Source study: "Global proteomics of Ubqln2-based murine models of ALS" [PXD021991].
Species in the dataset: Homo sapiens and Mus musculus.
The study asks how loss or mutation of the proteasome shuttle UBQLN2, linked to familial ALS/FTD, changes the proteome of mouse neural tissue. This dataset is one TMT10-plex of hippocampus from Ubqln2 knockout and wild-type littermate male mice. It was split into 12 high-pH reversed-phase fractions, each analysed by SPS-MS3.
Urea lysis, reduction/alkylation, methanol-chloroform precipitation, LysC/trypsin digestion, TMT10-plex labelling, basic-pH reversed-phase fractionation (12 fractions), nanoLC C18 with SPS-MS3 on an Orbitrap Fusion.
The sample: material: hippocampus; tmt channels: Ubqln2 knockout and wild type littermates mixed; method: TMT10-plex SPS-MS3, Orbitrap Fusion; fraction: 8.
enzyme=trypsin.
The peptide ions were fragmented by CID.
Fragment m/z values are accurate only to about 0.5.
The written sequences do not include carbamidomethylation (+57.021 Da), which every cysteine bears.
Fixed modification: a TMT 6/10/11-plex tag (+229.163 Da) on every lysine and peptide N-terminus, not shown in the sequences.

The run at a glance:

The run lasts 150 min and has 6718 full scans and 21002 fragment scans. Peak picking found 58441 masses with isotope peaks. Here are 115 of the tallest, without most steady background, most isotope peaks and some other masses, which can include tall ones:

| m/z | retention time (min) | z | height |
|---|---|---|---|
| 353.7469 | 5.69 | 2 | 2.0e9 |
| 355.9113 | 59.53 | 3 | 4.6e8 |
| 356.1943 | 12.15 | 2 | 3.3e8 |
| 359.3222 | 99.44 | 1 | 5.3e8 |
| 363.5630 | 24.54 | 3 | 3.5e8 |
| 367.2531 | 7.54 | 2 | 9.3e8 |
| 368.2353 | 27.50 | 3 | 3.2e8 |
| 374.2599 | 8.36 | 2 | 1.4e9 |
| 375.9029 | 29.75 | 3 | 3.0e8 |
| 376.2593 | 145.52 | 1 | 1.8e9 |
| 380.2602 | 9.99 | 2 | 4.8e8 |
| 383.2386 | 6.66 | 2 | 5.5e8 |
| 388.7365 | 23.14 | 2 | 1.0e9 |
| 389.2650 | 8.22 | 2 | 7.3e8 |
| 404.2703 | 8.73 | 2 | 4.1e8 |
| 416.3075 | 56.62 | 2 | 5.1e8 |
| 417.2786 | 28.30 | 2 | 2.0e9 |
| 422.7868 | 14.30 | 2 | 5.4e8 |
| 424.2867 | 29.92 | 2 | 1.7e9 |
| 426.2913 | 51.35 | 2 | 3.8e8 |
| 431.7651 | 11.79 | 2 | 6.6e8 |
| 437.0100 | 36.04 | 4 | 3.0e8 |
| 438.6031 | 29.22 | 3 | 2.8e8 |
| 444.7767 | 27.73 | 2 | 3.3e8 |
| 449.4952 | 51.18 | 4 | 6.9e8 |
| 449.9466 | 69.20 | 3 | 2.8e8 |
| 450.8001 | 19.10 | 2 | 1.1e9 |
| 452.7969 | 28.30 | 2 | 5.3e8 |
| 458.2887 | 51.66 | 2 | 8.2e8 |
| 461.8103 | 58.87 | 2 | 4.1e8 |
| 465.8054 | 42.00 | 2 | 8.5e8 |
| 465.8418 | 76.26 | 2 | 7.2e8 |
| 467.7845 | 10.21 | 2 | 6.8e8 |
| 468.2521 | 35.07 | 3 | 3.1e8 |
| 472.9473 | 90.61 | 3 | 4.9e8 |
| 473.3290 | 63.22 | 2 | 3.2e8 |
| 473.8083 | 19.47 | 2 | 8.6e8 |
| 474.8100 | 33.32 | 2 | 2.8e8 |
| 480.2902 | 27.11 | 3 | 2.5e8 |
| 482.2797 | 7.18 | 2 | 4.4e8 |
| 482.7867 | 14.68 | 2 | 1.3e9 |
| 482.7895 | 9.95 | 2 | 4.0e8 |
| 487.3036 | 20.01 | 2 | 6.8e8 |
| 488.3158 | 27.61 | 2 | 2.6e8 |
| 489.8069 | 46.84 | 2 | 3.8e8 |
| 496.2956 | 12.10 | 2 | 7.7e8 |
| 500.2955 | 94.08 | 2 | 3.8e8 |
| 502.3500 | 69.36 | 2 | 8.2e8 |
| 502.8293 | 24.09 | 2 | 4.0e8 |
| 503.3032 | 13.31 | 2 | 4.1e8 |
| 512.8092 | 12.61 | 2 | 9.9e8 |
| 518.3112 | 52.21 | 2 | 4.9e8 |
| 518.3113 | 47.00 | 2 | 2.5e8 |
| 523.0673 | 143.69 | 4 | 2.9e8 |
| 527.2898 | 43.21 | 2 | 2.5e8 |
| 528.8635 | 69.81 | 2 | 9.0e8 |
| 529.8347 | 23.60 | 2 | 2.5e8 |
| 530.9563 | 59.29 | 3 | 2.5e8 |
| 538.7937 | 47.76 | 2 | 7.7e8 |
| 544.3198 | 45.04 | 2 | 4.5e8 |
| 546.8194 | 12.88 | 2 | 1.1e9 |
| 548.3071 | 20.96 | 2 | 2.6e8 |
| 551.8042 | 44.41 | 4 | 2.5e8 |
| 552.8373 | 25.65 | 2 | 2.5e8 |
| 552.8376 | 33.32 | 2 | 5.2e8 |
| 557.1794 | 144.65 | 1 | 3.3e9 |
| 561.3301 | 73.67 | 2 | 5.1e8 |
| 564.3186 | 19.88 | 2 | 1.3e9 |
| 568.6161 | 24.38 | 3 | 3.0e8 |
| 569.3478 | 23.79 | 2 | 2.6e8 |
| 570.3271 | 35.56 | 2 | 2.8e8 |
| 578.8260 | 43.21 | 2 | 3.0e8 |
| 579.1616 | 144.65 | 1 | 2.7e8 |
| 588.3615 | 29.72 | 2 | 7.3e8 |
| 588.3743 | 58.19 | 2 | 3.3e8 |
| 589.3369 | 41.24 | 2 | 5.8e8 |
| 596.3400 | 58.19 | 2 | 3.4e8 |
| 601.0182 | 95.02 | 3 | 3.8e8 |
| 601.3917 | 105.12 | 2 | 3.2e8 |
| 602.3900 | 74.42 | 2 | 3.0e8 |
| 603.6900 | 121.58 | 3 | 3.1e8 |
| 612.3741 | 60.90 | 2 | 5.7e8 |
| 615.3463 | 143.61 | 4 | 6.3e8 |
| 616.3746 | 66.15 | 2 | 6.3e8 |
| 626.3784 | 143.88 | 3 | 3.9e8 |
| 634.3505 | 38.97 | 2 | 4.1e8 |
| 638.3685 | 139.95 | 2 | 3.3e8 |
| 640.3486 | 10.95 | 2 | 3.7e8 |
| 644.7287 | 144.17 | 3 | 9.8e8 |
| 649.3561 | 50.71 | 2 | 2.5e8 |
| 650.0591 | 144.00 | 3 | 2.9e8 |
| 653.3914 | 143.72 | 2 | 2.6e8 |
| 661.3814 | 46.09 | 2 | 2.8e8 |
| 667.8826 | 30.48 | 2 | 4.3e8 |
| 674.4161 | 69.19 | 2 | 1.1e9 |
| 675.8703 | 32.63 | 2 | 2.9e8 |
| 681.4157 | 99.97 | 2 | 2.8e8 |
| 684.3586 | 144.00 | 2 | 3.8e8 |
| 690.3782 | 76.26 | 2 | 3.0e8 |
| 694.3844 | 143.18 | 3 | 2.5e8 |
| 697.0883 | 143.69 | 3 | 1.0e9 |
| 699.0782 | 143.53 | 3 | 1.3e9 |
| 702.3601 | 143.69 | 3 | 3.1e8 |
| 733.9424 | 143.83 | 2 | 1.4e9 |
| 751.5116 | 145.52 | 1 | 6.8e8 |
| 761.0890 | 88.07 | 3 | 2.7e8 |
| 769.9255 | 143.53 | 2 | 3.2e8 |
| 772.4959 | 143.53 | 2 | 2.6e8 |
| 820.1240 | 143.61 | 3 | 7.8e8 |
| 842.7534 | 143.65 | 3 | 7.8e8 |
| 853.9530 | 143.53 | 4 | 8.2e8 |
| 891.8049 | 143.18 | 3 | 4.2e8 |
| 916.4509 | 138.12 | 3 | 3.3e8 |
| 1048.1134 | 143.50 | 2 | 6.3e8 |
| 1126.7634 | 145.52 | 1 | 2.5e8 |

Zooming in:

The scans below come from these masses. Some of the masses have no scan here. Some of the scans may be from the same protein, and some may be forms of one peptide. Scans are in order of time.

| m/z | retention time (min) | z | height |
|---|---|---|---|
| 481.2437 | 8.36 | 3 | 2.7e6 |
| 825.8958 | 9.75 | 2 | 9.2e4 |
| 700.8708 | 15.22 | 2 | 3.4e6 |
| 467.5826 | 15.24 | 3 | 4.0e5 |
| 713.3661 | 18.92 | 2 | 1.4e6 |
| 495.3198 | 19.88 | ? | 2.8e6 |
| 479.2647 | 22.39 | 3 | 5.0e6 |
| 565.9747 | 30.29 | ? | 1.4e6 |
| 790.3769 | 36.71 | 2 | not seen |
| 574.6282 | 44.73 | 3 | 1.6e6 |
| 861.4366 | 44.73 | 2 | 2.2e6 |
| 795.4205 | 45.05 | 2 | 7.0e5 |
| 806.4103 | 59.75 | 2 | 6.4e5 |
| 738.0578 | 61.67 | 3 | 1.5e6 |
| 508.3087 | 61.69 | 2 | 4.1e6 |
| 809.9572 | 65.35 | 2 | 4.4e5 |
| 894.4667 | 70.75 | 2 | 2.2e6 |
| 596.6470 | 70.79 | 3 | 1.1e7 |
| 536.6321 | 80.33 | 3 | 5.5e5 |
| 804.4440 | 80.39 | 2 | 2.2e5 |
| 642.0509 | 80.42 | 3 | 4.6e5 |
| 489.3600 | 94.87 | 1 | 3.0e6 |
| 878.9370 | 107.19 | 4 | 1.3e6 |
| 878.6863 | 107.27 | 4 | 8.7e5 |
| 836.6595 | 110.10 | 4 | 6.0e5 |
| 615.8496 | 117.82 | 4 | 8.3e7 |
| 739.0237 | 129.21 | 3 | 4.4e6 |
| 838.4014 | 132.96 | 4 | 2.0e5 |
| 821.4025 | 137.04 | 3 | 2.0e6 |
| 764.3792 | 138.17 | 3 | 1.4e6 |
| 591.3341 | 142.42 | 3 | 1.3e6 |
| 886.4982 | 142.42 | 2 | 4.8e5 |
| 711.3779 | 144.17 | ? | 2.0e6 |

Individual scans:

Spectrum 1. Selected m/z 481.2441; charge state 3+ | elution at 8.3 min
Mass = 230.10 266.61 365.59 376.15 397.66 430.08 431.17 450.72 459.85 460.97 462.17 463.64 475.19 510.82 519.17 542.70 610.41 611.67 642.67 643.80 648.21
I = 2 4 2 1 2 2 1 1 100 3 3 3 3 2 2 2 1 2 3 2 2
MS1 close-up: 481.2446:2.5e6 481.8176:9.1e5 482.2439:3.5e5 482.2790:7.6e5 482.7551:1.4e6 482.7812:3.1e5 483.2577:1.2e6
Proposed peptides:
1. CEEM[+15.9949]DRK 0.90
Protein: V-type proton ATPase 116 kDa subunit a 1 (Atp6v0a1, Q9Z1G4)
Peak labels:
* 266.61 = y2++
* 462.17 = y5++
* 475.19 = precursor-H2O+++
* 648.21 = b3

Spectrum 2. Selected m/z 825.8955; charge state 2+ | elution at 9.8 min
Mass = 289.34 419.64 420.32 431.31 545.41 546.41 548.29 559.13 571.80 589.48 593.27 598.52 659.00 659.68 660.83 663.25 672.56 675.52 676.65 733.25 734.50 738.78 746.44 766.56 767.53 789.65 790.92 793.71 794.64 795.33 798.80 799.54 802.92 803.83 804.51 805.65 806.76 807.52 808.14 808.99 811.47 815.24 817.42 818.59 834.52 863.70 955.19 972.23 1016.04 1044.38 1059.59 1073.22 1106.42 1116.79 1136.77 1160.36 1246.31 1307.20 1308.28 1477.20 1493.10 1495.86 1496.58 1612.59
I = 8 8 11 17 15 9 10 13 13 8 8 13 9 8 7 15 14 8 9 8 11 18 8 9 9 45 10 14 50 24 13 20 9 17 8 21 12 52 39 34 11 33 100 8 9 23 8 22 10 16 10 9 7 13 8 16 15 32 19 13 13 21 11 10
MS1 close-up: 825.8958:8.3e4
Proposed peptides:
1. NSNNNNTATAMGGR 0.99
Protein: Inner nuclear membrane protein Man1 (Lemd3, Q9WU40)
Peak labels:
* 289.34 = y3
* 420.32 = y4
* 431.31 = b2
* 545.41 = b3
* 663.25 = y7
* 1059.59 = b8
* 1106.42 = y11
* 1160.36 = b9
* 1307.20 = y13
* 1308.28 = y13 iso1

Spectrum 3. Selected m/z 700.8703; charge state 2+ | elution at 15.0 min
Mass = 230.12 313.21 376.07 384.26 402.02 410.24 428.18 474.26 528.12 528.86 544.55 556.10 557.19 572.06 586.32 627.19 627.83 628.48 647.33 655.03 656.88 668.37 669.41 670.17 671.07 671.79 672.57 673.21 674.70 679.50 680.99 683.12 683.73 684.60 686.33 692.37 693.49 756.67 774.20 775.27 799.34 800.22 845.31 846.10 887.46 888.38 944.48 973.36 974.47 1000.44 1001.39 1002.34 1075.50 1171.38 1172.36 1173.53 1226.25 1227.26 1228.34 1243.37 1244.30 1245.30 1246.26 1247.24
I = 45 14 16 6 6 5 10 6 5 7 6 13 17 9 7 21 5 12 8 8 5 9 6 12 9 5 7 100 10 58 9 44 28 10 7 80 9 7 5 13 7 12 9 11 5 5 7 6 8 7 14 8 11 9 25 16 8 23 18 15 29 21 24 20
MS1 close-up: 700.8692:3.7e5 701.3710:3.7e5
Proposed peptides:
1. PTQAATSGGPER 0.99
Protein: Capping protein inhibiting regulator of actin like (Cracdl, E9Q3M9)
Peak labels:
* 384.26 = y3-NH3
* 410.24 = b2-H2O
* 428.18 = b2
* 528.86 = y11-H2O++
* 556.10 = b3
* 627.19 = b4
* 686.33 = y7-NH3
* 774.20 = y8
* 799.34 = b6
* 845.31 = y9
* 973.36 = y10
* 1000.44 = b9

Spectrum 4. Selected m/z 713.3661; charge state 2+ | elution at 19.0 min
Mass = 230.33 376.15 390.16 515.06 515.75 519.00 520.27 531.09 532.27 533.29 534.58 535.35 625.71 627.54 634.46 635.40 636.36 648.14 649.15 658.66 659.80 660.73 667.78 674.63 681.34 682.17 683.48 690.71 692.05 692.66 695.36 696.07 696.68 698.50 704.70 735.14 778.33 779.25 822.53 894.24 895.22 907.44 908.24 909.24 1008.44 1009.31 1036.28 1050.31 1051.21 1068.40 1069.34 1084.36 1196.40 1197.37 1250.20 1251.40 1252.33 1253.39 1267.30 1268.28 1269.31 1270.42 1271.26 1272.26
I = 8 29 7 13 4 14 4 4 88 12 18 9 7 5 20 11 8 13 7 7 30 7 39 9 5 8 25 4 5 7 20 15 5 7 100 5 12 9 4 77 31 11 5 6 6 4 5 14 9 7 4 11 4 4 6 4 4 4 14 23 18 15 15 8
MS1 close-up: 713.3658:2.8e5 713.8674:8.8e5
Proposed peptides:
1. CEEMDRK 0.98
Protein: V-type proton ATPase 116 kDa subunit a 1 (Atp6v0a1, Q9Z1G4)
Peak labels:
* 376.15 = y1
* 390.16 = b1
* 519.00 = b2 or y6++
* 532.27 = y2
* 533.29 = y2 iso1
* 648.14 = b3
* 649.15 = b3 iso1
* 778.33 = y4
* 779.25 = b4
* 894.24 = b5
* 895.22 = b5 iso1
* 907.44 = y5
* 1036.28 = y6
* 1050.31 = b6
* 1051.21 = b6 iso1

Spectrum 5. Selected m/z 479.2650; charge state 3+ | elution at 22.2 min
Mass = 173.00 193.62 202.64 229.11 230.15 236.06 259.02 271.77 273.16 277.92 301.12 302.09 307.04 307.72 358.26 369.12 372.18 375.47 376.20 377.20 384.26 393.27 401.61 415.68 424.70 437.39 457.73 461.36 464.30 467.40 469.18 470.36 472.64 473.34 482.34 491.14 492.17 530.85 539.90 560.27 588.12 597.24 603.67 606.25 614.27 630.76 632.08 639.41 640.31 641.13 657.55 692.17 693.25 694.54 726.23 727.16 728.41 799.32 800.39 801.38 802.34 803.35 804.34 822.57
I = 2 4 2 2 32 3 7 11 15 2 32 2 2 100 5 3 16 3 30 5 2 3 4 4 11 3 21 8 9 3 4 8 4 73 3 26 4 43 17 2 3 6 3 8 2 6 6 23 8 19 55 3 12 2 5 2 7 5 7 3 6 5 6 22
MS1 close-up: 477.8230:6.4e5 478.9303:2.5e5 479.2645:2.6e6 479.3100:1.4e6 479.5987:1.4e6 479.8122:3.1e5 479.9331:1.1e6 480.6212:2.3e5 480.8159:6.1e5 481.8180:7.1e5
Proposed peptides:
1. RLDESDDK 0.99
Protein: Liprin-alpha-2 (Ppfia2, Q8BSS9)
Peak labels:
* 307.72 = b3++
* 372.18 = b4++
* 376.20 = y1
* 377.20 = y1 iso1
* 415.68 = b5++
* 464.30 = b6-H2O++
* 469.18 = y6++
* 491.14 = y2
* 492.17 = y2 iso1
* 530.85 = b7++
* 606.25 = y3
* 614.27 = b3
* 693.25 = y4

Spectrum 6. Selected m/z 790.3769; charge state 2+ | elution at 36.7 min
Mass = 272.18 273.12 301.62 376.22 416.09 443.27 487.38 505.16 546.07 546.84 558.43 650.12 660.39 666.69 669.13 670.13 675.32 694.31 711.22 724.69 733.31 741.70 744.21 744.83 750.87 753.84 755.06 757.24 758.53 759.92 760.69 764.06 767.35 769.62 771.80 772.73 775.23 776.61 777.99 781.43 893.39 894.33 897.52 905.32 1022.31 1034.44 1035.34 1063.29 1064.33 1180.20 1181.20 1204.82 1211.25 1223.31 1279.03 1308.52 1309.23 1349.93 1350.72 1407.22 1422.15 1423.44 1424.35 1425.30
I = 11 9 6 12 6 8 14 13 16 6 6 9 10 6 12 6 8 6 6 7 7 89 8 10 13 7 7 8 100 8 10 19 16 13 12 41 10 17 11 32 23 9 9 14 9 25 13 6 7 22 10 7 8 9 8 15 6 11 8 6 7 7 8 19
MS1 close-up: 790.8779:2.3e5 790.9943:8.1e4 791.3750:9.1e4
Proposed peptides:
1. AVSASMEEGGCPR 0.99
Protein: Capping protein inhibiting regulator of actin like (Cracdl, E9Q3M9)
Peak labels:
* 272.18 = y2
* 487.38 = b3
* 546.07 = y5
* 558.43 = b4
* 675.32 = y6
* 758.53 = b6-H2O
* 776.61 = b6
* 781.43 = precursor-H2O++
* 905.32 = b7
* 1022.31 = y9
* 1034.44 = b8
* 1035.34 = b8 iso1
* 1180.20 = y11
* 1181.20 = y11 iso1
* 1308.52 = b11

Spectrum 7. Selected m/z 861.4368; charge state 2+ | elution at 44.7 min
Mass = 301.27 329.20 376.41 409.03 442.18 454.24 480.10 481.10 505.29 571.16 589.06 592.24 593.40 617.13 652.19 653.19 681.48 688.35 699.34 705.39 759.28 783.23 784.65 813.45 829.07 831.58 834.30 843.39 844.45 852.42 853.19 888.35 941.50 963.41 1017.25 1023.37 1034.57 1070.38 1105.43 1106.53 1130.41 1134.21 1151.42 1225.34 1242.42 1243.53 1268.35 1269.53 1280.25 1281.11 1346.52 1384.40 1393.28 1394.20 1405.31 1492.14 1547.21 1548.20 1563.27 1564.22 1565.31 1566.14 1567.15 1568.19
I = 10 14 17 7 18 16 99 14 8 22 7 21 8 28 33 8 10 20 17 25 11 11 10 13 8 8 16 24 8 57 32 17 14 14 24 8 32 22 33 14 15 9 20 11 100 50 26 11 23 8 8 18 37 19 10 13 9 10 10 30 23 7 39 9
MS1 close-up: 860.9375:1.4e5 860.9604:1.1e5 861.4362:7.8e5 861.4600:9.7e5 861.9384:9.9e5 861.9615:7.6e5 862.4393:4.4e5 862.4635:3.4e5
Proposed peptides:
1. VLEQNQEGDAAYR 0.99
Protein: Methylglutaconyl-CoA hydratase, mitochondrial (Auh, Q9JLZ3)
Peak labels:
* 301.27 = a1
* 329.20 = b1
* 409.03 = y3
* 442.18 = b2
* 480.10 = y4
* 481.10 = y4 iso1
* 571.16 = b3
* 652.19 = y6
* 653.19 = y6 iso1
* 699.34 = b4
* 813.45 = b5
* 852.42 = precursor-H2O++
* 941.50 = b6
* 1023.37 = y9
* 1070.38 = b7
* 1134.21 = y10-NH3
* 1151.42 = y10
* 1225.34 = b9-NH3
* 1242.42 = b9
* 1243.53 = b9 iso1
* 1280.25 = y11
* 1281.11 = y11 iso1
* 1384.40 = b11
* 1393.28 = y12
* 1394.20 = y12 iso1

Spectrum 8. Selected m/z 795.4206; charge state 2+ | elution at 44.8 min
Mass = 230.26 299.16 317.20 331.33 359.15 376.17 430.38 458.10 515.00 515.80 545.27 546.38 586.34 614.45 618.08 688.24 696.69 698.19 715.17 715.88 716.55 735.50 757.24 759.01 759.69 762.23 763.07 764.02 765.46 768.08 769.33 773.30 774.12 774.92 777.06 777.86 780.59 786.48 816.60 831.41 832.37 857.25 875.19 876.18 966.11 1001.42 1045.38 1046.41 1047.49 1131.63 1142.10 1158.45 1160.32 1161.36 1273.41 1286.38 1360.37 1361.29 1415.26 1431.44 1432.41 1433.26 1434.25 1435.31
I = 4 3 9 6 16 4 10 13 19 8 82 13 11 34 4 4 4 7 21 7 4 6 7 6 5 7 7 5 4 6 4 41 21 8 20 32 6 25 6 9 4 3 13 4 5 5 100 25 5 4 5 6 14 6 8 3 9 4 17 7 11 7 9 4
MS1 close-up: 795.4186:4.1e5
Proposed peptides:
1. SIDTQTPSVQER 0.99
Protein: Glucocorticoid-induced transcript 1 protein (Glcci1, Q8K3I9)
Peak labels:
* 317.20 = b1
* 430.38 = b2
* 545.27 = b3
* 546.38 = b3 iso1
* 698.19 = y6-NH3
* 715.17 = y6
* 757.24 = b5-NH3
* 786.48 = precursor-H2O++
* 857.25 = b6-H2O
* 875.19 = b6
* 876.18 = b6 iso1
* 1045.38 = y9
* 1046.41 = y9 iso1
* 1158.45 = b9
* 1160.32 = y10
* 1161.36 = y10 iso1
* 1273.41 = y11
* 1286.38 = b10

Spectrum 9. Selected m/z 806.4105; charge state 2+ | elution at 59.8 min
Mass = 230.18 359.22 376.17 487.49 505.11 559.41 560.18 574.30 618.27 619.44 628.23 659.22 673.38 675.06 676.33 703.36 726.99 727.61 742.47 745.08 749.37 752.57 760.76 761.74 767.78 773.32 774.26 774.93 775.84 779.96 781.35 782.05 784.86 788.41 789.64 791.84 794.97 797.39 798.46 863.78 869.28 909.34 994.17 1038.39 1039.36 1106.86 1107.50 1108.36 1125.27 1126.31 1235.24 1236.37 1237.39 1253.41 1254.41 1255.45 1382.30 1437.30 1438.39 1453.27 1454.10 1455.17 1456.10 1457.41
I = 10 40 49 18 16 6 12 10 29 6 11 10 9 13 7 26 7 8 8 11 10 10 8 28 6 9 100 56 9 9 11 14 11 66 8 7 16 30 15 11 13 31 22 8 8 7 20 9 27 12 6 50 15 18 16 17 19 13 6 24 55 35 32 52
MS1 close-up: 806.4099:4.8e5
Proposed peptides:
1. EQSECMLEK 0.99
Protein: Heat shock 70 kDa protein 12B (Hspa12b, Q9CZJ2)
Peak labels:
* 359.22 = b1
* 376.17 = y1
* 505.11 = y2
* 574.30 = b3
* 618.27 = y3
* 619.44 = y3 iso1
* 703.36 = b4
* 749.37 = y4
* 797.39 = precursor-H2O++
* 909.34 = y5
* 994.17 = b6
* 1038.39 = y6
* 1107.50 = b7 or y7-H2O
* 1125.27 = y7
* 1126.31 = y7 iso1
* 1236.37 = b8
* 1237.39 = b8 iso1
* 1253.41 = y8
* 1254.41 = y8 iso1

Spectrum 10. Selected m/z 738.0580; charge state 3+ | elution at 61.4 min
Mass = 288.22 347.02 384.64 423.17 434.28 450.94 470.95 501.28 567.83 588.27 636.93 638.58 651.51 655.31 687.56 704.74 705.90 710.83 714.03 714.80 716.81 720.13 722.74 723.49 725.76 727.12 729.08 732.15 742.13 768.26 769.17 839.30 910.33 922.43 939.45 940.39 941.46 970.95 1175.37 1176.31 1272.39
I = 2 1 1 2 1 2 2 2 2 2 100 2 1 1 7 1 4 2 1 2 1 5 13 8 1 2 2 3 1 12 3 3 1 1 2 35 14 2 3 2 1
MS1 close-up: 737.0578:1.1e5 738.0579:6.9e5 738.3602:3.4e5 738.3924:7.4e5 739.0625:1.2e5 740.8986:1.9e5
Proposed peptides:
1. GPSPSSPTPPPAAAPAEQAPR 0.99
Protein: Glucocorticoid-induced transcript 1 protein (Glcci1, Q8K3I9)
Peak labels:
* 636.93 = y13++
* 722.74 = b14++
* 732.15 = precursor-H2O+++
* 768.26 = y7
* 769.17 = y7 iso1
* 940.39 = b8
* 941.46 = b8 iso1
* 970.95 = b19++
* 1175.37 = y12
* 1176.31 = y12 iso1

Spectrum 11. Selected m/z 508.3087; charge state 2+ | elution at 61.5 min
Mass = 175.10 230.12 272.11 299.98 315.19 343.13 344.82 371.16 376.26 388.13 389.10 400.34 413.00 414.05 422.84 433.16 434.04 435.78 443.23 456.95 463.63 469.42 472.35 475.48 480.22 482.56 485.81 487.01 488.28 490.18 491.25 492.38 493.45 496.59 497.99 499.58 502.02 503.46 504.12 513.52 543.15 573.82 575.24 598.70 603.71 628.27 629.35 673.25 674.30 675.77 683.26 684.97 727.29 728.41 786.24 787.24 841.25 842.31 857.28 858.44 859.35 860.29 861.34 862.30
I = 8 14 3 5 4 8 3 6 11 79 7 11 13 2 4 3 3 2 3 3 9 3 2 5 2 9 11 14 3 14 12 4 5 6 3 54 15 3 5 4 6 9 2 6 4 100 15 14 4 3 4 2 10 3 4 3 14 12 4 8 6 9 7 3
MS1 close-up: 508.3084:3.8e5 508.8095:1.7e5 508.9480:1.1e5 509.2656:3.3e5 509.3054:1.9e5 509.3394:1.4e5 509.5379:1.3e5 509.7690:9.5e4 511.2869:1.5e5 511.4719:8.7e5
Proposed peptides:
1. LGIDVNR 0.95
Protein: Striatin-interacting proteins 2 (Strip2, Q8C9H6)
Peak labels:
* 175.10 = y1
* 272.11 = y2-NH3
* 315.19 = a1
* 343.13 = b1
* 371.16 = y3-NH3
* 388.13 = y3
* 389.10 = y3 iso1
* 499.58 = precursor-H2O++
* 628.27 = b4
* 629.35 = b4 iso1
* 673.25 = y6
* 674.30 = y6 iso1
* 727.29 = b5
* 728.41 = b5 iso1
* 841.25 = b6

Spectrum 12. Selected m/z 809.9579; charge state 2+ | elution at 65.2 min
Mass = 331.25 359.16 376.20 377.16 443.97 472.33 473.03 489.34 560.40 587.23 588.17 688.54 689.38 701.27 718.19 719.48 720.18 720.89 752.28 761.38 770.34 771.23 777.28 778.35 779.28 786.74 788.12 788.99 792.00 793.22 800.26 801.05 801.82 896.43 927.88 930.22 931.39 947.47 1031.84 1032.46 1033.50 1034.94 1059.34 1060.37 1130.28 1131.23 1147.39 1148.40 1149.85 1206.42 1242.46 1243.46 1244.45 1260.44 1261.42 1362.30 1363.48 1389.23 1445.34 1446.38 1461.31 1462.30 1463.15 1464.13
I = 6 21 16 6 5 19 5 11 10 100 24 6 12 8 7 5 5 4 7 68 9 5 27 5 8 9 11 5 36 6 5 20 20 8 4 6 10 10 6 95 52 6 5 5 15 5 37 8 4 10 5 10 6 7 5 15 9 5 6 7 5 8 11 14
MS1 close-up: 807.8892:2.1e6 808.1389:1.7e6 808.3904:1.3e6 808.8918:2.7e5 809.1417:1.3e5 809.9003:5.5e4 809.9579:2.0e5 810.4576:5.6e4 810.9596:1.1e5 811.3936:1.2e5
Proposed peptides:
1. EIN[+0.9840]TNQEALK 0.99
Protein: V-type proton ATPase 116 kDa subunit a 1 (Atp6v0a1, Q9Z1G4)
Peak labels:
* 331.25 = a1
* 359.16 = b1
* 376.20 = y1
* 472.33 = b2 or y2-NH3
* 489.34 = y2
* 560.40 = y3
* 587.23 = b3
* 588.17 = b3 iso1
* 689.38 = y4
* 801.05 = precursor-H2O++
* 801.82 = precursor-NH3++
* 930.22 = b6
* 931.39 = y6
* 1032.46 = y7
* 1033.50 = y7 iso1
* 1059.34 = b7
* 1130.28 = b8
* 1131.23 = b8 iso1
* 1147.39 = y8
* 1148.40 = y8 iso1
* 1243.46 = b9
* 1244.45 = b9 iso1
* 1260.44 = y9
* 1261.42 = y9 iso1

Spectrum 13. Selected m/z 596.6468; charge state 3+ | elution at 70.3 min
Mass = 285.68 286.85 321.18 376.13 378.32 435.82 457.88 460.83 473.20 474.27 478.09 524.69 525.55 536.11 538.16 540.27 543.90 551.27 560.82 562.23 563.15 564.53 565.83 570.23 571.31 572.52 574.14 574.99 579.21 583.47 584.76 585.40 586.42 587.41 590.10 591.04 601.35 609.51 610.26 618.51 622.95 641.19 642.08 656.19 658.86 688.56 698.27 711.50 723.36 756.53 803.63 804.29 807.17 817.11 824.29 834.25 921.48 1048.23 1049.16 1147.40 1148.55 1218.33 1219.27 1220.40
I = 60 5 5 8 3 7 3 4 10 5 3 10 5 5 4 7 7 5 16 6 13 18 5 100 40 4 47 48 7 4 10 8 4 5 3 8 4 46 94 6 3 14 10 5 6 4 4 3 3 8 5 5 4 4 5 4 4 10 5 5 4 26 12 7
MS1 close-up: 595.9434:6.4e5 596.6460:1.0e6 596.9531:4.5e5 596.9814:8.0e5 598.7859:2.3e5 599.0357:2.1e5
Proposed peptides:
1. DMSPSEGDVAPPK 0.99
Protein: Capping protein inhibiting regulator of actin like (Cracdl, E9Q3M9)
Peak labels:
* 285.68 = y3++
* 376.13 = y1
* 473.20 = y2
* 524.69 = b8++
* 563.15 = b3
* 564.53 = y9++
* 570.23 = y3
* 571.31 = y3 iso1
* 574.14 = b9++
* 610.26 = b10++
* 641.19 = y4
* 723.36 = y5-NH3
* 1048.23 = b8
* 1049.16 = b8 iso1
* 1147.40 = b9
* 1148.55 = b9 iso1
* 1218.33 = b10
* 1219.27 = b10 iso1

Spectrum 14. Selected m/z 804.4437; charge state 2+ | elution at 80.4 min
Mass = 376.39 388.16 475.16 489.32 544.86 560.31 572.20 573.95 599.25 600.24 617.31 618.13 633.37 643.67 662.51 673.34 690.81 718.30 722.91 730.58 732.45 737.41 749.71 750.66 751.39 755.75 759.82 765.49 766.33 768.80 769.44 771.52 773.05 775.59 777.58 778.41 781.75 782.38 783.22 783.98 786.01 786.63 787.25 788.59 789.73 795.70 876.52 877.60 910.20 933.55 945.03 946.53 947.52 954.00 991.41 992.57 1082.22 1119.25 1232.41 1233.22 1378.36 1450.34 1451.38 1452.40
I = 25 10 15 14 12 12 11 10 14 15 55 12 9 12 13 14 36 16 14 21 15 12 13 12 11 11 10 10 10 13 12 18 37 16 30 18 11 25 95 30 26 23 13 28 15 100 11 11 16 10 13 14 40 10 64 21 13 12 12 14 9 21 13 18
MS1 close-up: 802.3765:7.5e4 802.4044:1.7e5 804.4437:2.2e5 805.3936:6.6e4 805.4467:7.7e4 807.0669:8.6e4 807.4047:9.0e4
Proposed peptides:
1. SASWGSADQLK 0.99
Protein: Glucocorticoid-induced transcript 1 protein (Glcci1, Q8K3I9)
Peak labels:
* 376.39 = y1
* 388.16 = b2
* 475.16 = b3
* 489.32 = y2
* 617.31 = y3
* 618.13 = y3 iso1
* 633.37 = a4
* 718.30 = b5
* 732.45 = y4
* 795.70 = precursor-H2O++
* 876.52 = b7
* 947.52 = y7
* 991.41 = b8
* 992.57 = b8 iso1

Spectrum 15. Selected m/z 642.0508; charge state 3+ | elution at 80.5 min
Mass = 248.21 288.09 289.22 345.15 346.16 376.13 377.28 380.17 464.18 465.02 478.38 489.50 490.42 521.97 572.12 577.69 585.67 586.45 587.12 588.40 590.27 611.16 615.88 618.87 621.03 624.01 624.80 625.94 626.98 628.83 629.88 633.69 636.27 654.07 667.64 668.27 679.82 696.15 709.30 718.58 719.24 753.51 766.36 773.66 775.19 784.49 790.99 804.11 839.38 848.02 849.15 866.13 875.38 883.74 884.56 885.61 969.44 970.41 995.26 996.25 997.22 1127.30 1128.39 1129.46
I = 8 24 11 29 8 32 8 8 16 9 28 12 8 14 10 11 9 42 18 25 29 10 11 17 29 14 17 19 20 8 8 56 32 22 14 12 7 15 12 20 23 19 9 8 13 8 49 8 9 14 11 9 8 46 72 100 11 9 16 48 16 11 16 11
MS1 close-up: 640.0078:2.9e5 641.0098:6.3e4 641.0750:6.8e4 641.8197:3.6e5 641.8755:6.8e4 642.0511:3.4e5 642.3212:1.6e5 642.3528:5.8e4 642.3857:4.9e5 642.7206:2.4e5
Proposed peptides:
1. DGKPVSEYTIK 0.99
Protein: Biorientation of chromosomes in cell division protein 1-like 1 (Bod1l, E9Q6J5)
Peak labels:
* 345.15 = b1
* 376.13 = y1
* 377.28 = y1 iso1
* 380.17 = b3++
* 478.38 = b5++
* 521.97 = b6++
* 586.45 = b7++
* 590.27 = y3
* 636.27 = precursor-H2O+++
* 668.27 = b8++
* 718.58 = b9++
* 753.51 = y4
* 775.19 = b10++
* 839.38 = b4-NH3
* 969.44 = y6
* 970.41 = y6 iso1

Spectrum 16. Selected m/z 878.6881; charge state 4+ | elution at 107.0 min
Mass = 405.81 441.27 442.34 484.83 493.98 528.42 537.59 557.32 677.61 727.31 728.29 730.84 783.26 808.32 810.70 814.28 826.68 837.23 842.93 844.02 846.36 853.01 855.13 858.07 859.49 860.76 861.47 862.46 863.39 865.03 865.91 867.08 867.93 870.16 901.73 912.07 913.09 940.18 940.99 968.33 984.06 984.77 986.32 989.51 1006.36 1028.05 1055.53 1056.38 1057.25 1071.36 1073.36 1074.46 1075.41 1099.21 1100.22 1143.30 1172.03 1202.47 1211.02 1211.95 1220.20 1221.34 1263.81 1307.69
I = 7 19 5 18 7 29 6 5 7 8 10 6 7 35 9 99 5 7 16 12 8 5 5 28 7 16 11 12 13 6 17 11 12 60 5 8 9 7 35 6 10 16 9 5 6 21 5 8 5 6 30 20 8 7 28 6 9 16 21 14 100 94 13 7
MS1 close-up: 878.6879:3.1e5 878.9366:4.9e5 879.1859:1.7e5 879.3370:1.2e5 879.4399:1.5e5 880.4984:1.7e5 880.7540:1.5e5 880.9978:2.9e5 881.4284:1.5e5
Proposed peptides:
1. VLDGLTASSPGSGSSSGSNSGGAGSGSVHPGGTAGLPR 0.90
Protein: Syntaxin-binding protein 5-like (Stxbp5l, Q5DQR4)
Peak labels:
* 557.32 = b3
* 727.31 = b5
* 728.29 = y8
* 842.93 = y30+++
* 859.49 = y20-H2O++
* 912.07 = y21++
* 984.06 = y23++
* 989.51 = b20++
* 1055.53 = b9-H2O
* 1143.30 = y27++
* 1172.03 = y28++
* 1220.20 = y29++
* 1263.81 = y30++

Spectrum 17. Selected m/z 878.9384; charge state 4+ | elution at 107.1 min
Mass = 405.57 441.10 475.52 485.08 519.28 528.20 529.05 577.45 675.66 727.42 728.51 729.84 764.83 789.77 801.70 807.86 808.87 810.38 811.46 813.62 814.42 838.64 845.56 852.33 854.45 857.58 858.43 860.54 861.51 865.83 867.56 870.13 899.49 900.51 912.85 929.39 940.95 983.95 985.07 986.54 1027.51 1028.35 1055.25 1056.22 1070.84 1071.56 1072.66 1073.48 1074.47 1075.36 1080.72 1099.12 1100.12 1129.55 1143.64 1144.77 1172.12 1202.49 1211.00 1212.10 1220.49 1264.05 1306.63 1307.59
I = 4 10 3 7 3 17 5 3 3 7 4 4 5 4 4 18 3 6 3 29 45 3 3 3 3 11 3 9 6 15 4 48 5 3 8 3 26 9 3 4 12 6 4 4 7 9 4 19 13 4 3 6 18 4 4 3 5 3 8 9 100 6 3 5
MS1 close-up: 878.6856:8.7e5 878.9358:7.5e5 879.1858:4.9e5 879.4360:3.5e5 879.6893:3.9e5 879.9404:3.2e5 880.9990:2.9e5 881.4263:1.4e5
Proposed peptides:
1. VLDGLTASSPGSGSSSGSNSGGAGSGSVHPGGTAGLPR isolated at M+1 0.85
2. VLDGLTASSPGSGSSSGSN[+0.9840]SGGAGSGSVHPGGTAGLPR 0.05
Deamidation and a 13C precursor both add about 1 Da.
Protein: Syntaxin-binding protein 5-like (Stxbp5l, Q5DQR4)
Peak labels, taking the likeliest candidate:
* 727.42 = b5
* 865.83 = y31-H2O+++
* 899.49 = b7
* 900.51 = b7 iso1
* 940.95 = y22++
* 983.95 = y23++
* 986.54 = b8
* 1027.51 = y24++
* 1073.48 = b9
* 1074.47 = b9 iso1
* 1211.00 = y29-H2O++
* 1220.49 = y29++

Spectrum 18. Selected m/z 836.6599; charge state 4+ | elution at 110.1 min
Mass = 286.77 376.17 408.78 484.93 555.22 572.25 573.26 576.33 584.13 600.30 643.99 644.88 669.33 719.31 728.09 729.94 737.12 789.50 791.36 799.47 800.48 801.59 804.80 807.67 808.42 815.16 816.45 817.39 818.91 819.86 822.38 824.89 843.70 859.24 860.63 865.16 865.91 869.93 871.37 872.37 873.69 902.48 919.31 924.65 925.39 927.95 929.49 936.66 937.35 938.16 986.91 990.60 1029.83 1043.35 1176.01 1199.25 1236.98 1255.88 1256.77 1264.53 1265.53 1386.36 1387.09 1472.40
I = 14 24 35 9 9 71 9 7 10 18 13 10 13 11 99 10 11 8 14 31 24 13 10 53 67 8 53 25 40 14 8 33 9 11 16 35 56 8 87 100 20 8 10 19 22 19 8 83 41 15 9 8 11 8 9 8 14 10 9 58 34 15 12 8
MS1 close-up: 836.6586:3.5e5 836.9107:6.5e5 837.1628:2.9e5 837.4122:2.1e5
Proposed peptides:
1. SPQEAEPCASSVQEPANGEDQSPFPVK 0.90
Protein: Capping protein inhibiting regulator of actin like (Cracdl, E9Q3M9)
Peak labels:
* 286.77 = y3++
* 376.17 = y1
* 408.78 = y5++
* 484.93 = b7++
* 555.22 = y3-NH3
* 572.25 = y3
* 573.26 = y3 iso1
* 719.31 = y4
* 807.67 = y13++
* 816.45 = y5
* 817.39 = y5 iso1
* 865.16 = b14++
* 871.37 = b6
* 872.37 = y14++
* 936.66 = y15++
* 1029.83 = y17++
* 1199.25 = b9
* 1236.98 = y21++
* 1264.53 = b22++
* 1387.09 = b24++
* 1472.40 = b12

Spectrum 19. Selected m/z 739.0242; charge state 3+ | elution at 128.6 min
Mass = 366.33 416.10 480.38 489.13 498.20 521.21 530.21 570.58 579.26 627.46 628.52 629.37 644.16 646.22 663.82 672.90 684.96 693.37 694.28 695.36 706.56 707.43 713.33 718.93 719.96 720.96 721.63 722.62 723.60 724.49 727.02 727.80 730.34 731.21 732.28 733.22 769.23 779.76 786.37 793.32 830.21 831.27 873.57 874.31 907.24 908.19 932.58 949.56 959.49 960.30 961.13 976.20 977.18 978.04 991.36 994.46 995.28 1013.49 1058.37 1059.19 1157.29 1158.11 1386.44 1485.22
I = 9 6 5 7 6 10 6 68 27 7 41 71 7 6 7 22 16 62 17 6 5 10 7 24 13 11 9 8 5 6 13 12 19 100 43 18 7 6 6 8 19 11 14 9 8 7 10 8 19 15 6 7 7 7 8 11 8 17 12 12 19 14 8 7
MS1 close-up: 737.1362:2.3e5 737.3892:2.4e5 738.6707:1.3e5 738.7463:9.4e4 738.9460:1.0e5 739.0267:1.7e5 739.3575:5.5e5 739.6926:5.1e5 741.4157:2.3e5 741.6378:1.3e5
Proposed peptides:
1. EDTAFNSYVEVPIGCER 0.99
Protein: Plexin-A4 (Plxna4, Q80UG2)
Peak labels:
* 366.33 = y6++
* 480.38 = y8++
* 521.21 = y4
* 570.58 = b8-H2O++
* 579.26 = b8++
* 628.52 = b9++
* 646.22 = b4
* 693.37 = b10++
* 713.33 = y6-H2O
* 731.21 = y6
* 732.28 = y6 iso1
* 793.32 = b5
* 830.21 = y7
* 831.27 = y7 iso1
* 907.24 = b6
* 959.49 = y8
* 960.30 = y8 iso1
* 976.20 = b7-H2O
* 994.46 = b7
* 995.28 = b7 iso1
* 1058.37 = y9
* 1157.29 = b8
* 1158.11 = b8 iso1

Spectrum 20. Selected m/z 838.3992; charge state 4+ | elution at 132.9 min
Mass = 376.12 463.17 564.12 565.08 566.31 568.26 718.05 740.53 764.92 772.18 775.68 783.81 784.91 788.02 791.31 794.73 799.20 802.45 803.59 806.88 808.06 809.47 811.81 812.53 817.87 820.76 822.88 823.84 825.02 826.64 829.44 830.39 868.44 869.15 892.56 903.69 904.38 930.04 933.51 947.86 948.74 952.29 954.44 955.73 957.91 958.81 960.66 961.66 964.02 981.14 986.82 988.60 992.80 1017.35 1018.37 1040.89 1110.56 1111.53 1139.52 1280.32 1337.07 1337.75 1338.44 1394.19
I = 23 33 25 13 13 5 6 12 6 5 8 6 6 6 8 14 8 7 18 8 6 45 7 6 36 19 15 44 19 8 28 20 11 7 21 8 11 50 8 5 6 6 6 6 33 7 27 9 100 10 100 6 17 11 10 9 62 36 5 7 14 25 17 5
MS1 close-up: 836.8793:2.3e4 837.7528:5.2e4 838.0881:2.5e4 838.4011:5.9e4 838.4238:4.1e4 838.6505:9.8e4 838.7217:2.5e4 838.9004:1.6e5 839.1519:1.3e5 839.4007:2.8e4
Proposed peptides:
1. LHGGFDSDCSEDGEALNGEPELDLTSK 0.99
Protein: GTP-binding protein 1 (Gtpbp1, O08582)
Peak labels:
* 376.12 = y1
* 463.17 = y2
* 564.12 = y3
* 794.73 = b13-H2O++
* 803.59 = b13++
* 868.44 = b14++
* 892.56 = y15-H2O++
* 903.69 = b15++
* 960.66 = b16++
* 1017.35 = b17++ or y7-NH3
* 1110.56 = b19++
* 1337.75 = b23++
* 1394.19 = b24++

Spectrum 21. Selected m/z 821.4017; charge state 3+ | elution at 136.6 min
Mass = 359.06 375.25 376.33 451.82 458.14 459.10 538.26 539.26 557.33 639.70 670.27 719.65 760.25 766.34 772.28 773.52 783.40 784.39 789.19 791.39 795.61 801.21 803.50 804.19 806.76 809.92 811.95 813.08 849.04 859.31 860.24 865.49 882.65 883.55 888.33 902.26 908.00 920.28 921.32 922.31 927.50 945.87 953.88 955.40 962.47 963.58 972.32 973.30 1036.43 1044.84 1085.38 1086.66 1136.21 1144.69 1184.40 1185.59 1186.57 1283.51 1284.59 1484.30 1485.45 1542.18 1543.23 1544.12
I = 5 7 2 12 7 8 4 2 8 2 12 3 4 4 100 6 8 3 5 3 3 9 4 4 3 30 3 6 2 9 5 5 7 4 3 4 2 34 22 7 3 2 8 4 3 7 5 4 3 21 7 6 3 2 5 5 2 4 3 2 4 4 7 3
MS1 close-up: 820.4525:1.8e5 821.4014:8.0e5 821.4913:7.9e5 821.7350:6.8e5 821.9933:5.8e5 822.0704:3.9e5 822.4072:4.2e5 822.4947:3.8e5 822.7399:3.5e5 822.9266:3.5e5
Proposed peptides:
1. SIGSSGTTPPYCCVDLYSLR 0.90
Protein: BCAS3 microtubule associated cell migration factor (Bcas3, Q8CCN5)
Peak labels:
* 375.25 = y3
* 376.33 = y3 iso1
* 451.82 = b8-H2O++
* 459.10 = a3
* 538.26 = y4
* 766.34 = y6
* 772.28 = y12++
* 801.21 = b7-H2O
* 849.04 = b14++
* 865.49 = y7
* 920.28 = b8
* 921.32 = b8 iso1
* 1044.84 = b17++
* 1144.69 = b19++

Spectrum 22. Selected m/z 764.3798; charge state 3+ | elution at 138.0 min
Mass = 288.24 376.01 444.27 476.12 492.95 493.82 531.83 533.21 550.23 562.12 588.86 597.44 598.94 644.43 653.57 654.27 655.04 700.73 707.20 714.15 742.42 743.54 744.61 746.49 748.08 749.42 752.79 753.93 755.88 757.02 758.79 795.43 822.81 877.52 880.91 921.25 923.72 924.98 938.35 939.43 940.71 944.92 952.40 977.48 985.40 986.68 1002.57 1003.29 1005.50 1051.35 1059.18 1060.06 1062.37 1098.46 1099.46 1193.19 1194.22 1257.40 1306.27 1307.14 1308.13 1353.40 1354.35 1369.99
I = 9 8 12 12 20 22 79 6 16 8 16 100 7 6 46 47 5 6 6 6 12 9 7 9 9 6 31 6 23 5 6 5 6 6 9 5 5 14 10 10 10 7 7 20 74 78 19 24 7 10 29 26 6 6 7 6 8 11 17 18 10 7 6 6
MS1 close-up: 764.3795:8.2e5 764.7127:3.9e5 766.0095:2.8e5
Proposed peptides:
1. SCAAEEQGMLPEDLSGVIR 0.99
Protein: Guanine nucleotide-binding protein G(i) subunit alpha-2 (Gnai2, P08752)
Peak labels:
* 288.24 = y2
* 444.27 = y4
* 531.83 = b8++
* 550.23 = y10++
* 597.44 = b9++
* 654.27 = b10++
* 742.42 = y7-NH3
* 748.08 = b5
* 877.52 = b6
* 880.91 = b14++
* 985.40 = y9
* 1002.57 = b17++
* 1005.50 = b7
* 1059.18 = b18++
* 1062.37 = b8
* 1098.46 = y10
* 1306.27 = b10

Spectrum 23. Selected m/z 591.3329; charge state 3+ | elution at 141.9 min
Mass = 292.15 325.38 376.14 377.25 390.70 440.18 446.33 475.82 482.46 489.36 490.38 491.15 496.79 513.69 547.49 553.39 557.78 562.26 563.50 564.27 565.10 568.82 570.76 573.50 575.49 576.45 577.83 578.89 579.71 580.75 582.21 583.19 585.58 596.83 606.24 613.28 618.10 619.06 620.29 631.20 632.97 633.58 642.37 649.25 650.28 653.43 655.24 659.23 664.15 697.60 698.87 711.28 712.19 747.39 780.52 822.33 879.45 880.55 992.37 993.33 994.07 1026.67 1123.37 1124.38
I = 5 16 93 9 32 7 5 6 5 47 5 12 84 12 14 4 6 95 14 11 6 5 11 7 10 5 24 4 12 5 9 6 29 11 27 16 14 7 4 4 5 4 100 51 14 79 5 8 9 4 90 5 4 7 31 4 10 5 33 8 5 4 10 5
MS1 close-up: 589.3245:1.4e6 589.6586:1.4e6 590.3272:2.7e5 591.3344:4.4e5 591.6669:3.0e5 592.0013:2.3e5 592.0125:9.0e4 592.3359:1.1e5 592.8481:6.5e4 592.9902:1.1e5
Proposed peptides:
1. TSLQYGIMCLK 0.99
Protein: Liprin-alpha-2 (Ppfia2, Q8BSS9) (or a close relative)
Peak labels:
* 325.38 = y3++
* 376.14 = y1
* 377.25 = y1 iso1
* 390.70 = y4++
* 440.18 = b6++
* 475.82 = y6++
* 489.36 = y2
* 490.38 = y2 iso1
* 496.79 = b7++
* 562.26 = b8++
* 585.58 = precursor-H2O+++
* 642.37 = b9++
* 649.25 = y3
* 650.28 = y3 iso1
* 659.23 = b4
* 698.87 = b10++
* 780.52 = y4
* 822.33 = b5
* 879.45 = b6
* 880.55 = b6 iso1
* 992.37 = b7
* 993.33 = b7 iso1
* 1123.37 = b8
* 1124.38 = b8 iso1

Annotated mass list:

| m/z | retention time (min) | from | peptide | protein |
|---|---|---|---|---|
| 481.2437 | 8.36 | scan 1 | CEEM[+15.9949]DRK | Atp6v0a1 |
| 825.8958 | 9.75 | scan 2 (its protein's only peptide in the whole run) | NSNNNNTATAMGGR | Lemd3 (rests on one peptide) |
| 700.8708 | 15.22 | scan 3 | PTQAATSGGPER | Cracdl |
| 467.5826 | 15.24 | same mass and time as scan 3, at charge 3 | PTQAATSGGPER | Cracdl |
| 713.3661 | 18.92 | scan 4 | CEEMDRK | Atp6v0a1 |
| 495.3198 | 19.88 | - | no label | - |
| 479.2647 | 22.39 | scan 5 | RLDESDDK | Ppfia2 |
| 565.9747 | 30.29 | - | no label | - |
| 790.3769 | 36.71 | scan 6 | AVSASMEEGGCPR | Cracdl |
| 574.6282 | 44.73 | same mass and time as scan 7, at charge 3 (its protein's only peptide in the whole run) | VLEQNQEGDAAYR | Auh (rests on one peptide) |
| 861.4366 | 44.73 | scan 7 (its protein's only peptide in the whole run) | VLEQNQEGDAAYR | Auh (rests on one peptide) |
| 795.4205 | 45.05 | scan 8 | SIDTQTPSVQER | Glcci1 |
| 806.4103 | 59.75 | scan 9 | EQSECMLEK | Hspa12b |
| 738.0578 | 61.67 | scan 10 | GPSPSSPTPPPAAAPAEQAPR | Glcci1 |
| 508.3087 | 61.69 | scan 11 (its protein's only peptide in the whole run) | LGIDVNR | Strip2 (rests on one peptide) |
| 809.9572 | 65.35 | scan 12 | EIN[+0.9840]TNQEALK | Atp6v0a1 |
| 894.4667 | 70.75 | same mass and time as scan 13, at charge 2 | DMSPSEGDVAPPK | Cracdl |
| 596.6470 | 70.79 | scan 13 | DMSPSEGDVAPPK | Cracdl |
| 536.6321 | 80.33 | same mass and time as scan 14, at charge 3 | SASWGSADQLK | Glcci1 |
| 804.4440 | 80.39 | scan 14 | SASWGSADQLK | Glcci1 |
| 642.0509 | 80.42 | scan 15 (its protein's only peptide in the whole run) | DGKPVSEYTIK | Bod1l (rests on one peptide) |
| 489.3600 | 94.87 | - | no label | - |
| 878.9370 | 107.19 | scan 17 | VLDGLTASSPGSGSSSGSNSGGAGSGSVHPGGTAGLPR isolated at M+1 | Stxbp5l |
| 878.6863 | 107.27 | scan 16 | VLDGLTASSPGSGSSSGSNSGGAGSGSVHPGGTAGLPR | Stxbp5l |
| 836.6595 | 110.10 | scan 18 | SPQEAEPCASSVQEPANGEDQSPFPVK | Cracdl |
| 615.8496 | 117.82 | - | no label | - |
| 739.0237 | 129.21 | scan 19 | EDTAFNSYVEVPIGCER | Plxna4 |
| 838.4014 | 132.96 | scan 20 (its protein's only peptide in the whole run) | LHGGFDSDCSEDGEALNGEPELDLTSK | Gtpbp1 (rests on one peptide) |
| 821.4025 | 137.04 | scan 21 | SIGSSGTTPPYCCVDLYSLR | Bcas3 |
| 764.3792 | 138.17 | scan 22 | SCAAEEQGMLPEDLSGVIR | Gnai2 |
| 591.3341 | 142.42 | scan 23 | TSLQYGIMCLK | Ppfia2 (or a close relative) |
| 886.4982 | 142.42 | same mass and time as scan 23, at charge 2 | TSLQYGIMCLK | Ppfia2 (or a close relative) |
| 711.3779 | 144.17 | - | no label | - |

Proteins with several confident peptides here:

- Scans 1, 4 and 12: 2 peptides of V-type proton ATPase 116 kDa subunit a 1 (Atp6v0a1, Q9Z1G4). These scans cover residues 58-64 and 110-119 of its 839 residues.
- Scans 3, 6, 13 and 18: 4 peptides of Capping protein inhibiting regulator of actin like (Cracdl, E9Q3M9). These scans cover residues 321-333, 568-580, 756-767 and 867-893 of its 1175 residues.
- Scans 5 and 23: 2 peptides of Liprin-alpha-2 (Ppfia2, Q8BSS9). These scans cover residues 1072-1082 and 1182-1189 of its 1257 residues. 1 of the peptides could also come from a close relative.
- Scans 8, 10 and 14: 3 peptides of Glucocorticoid-induced transcript 1 protein (Glcci1, Q8K3I9). These scans cover residues 94-114, 212-222 and 335-346 of its 537 residues.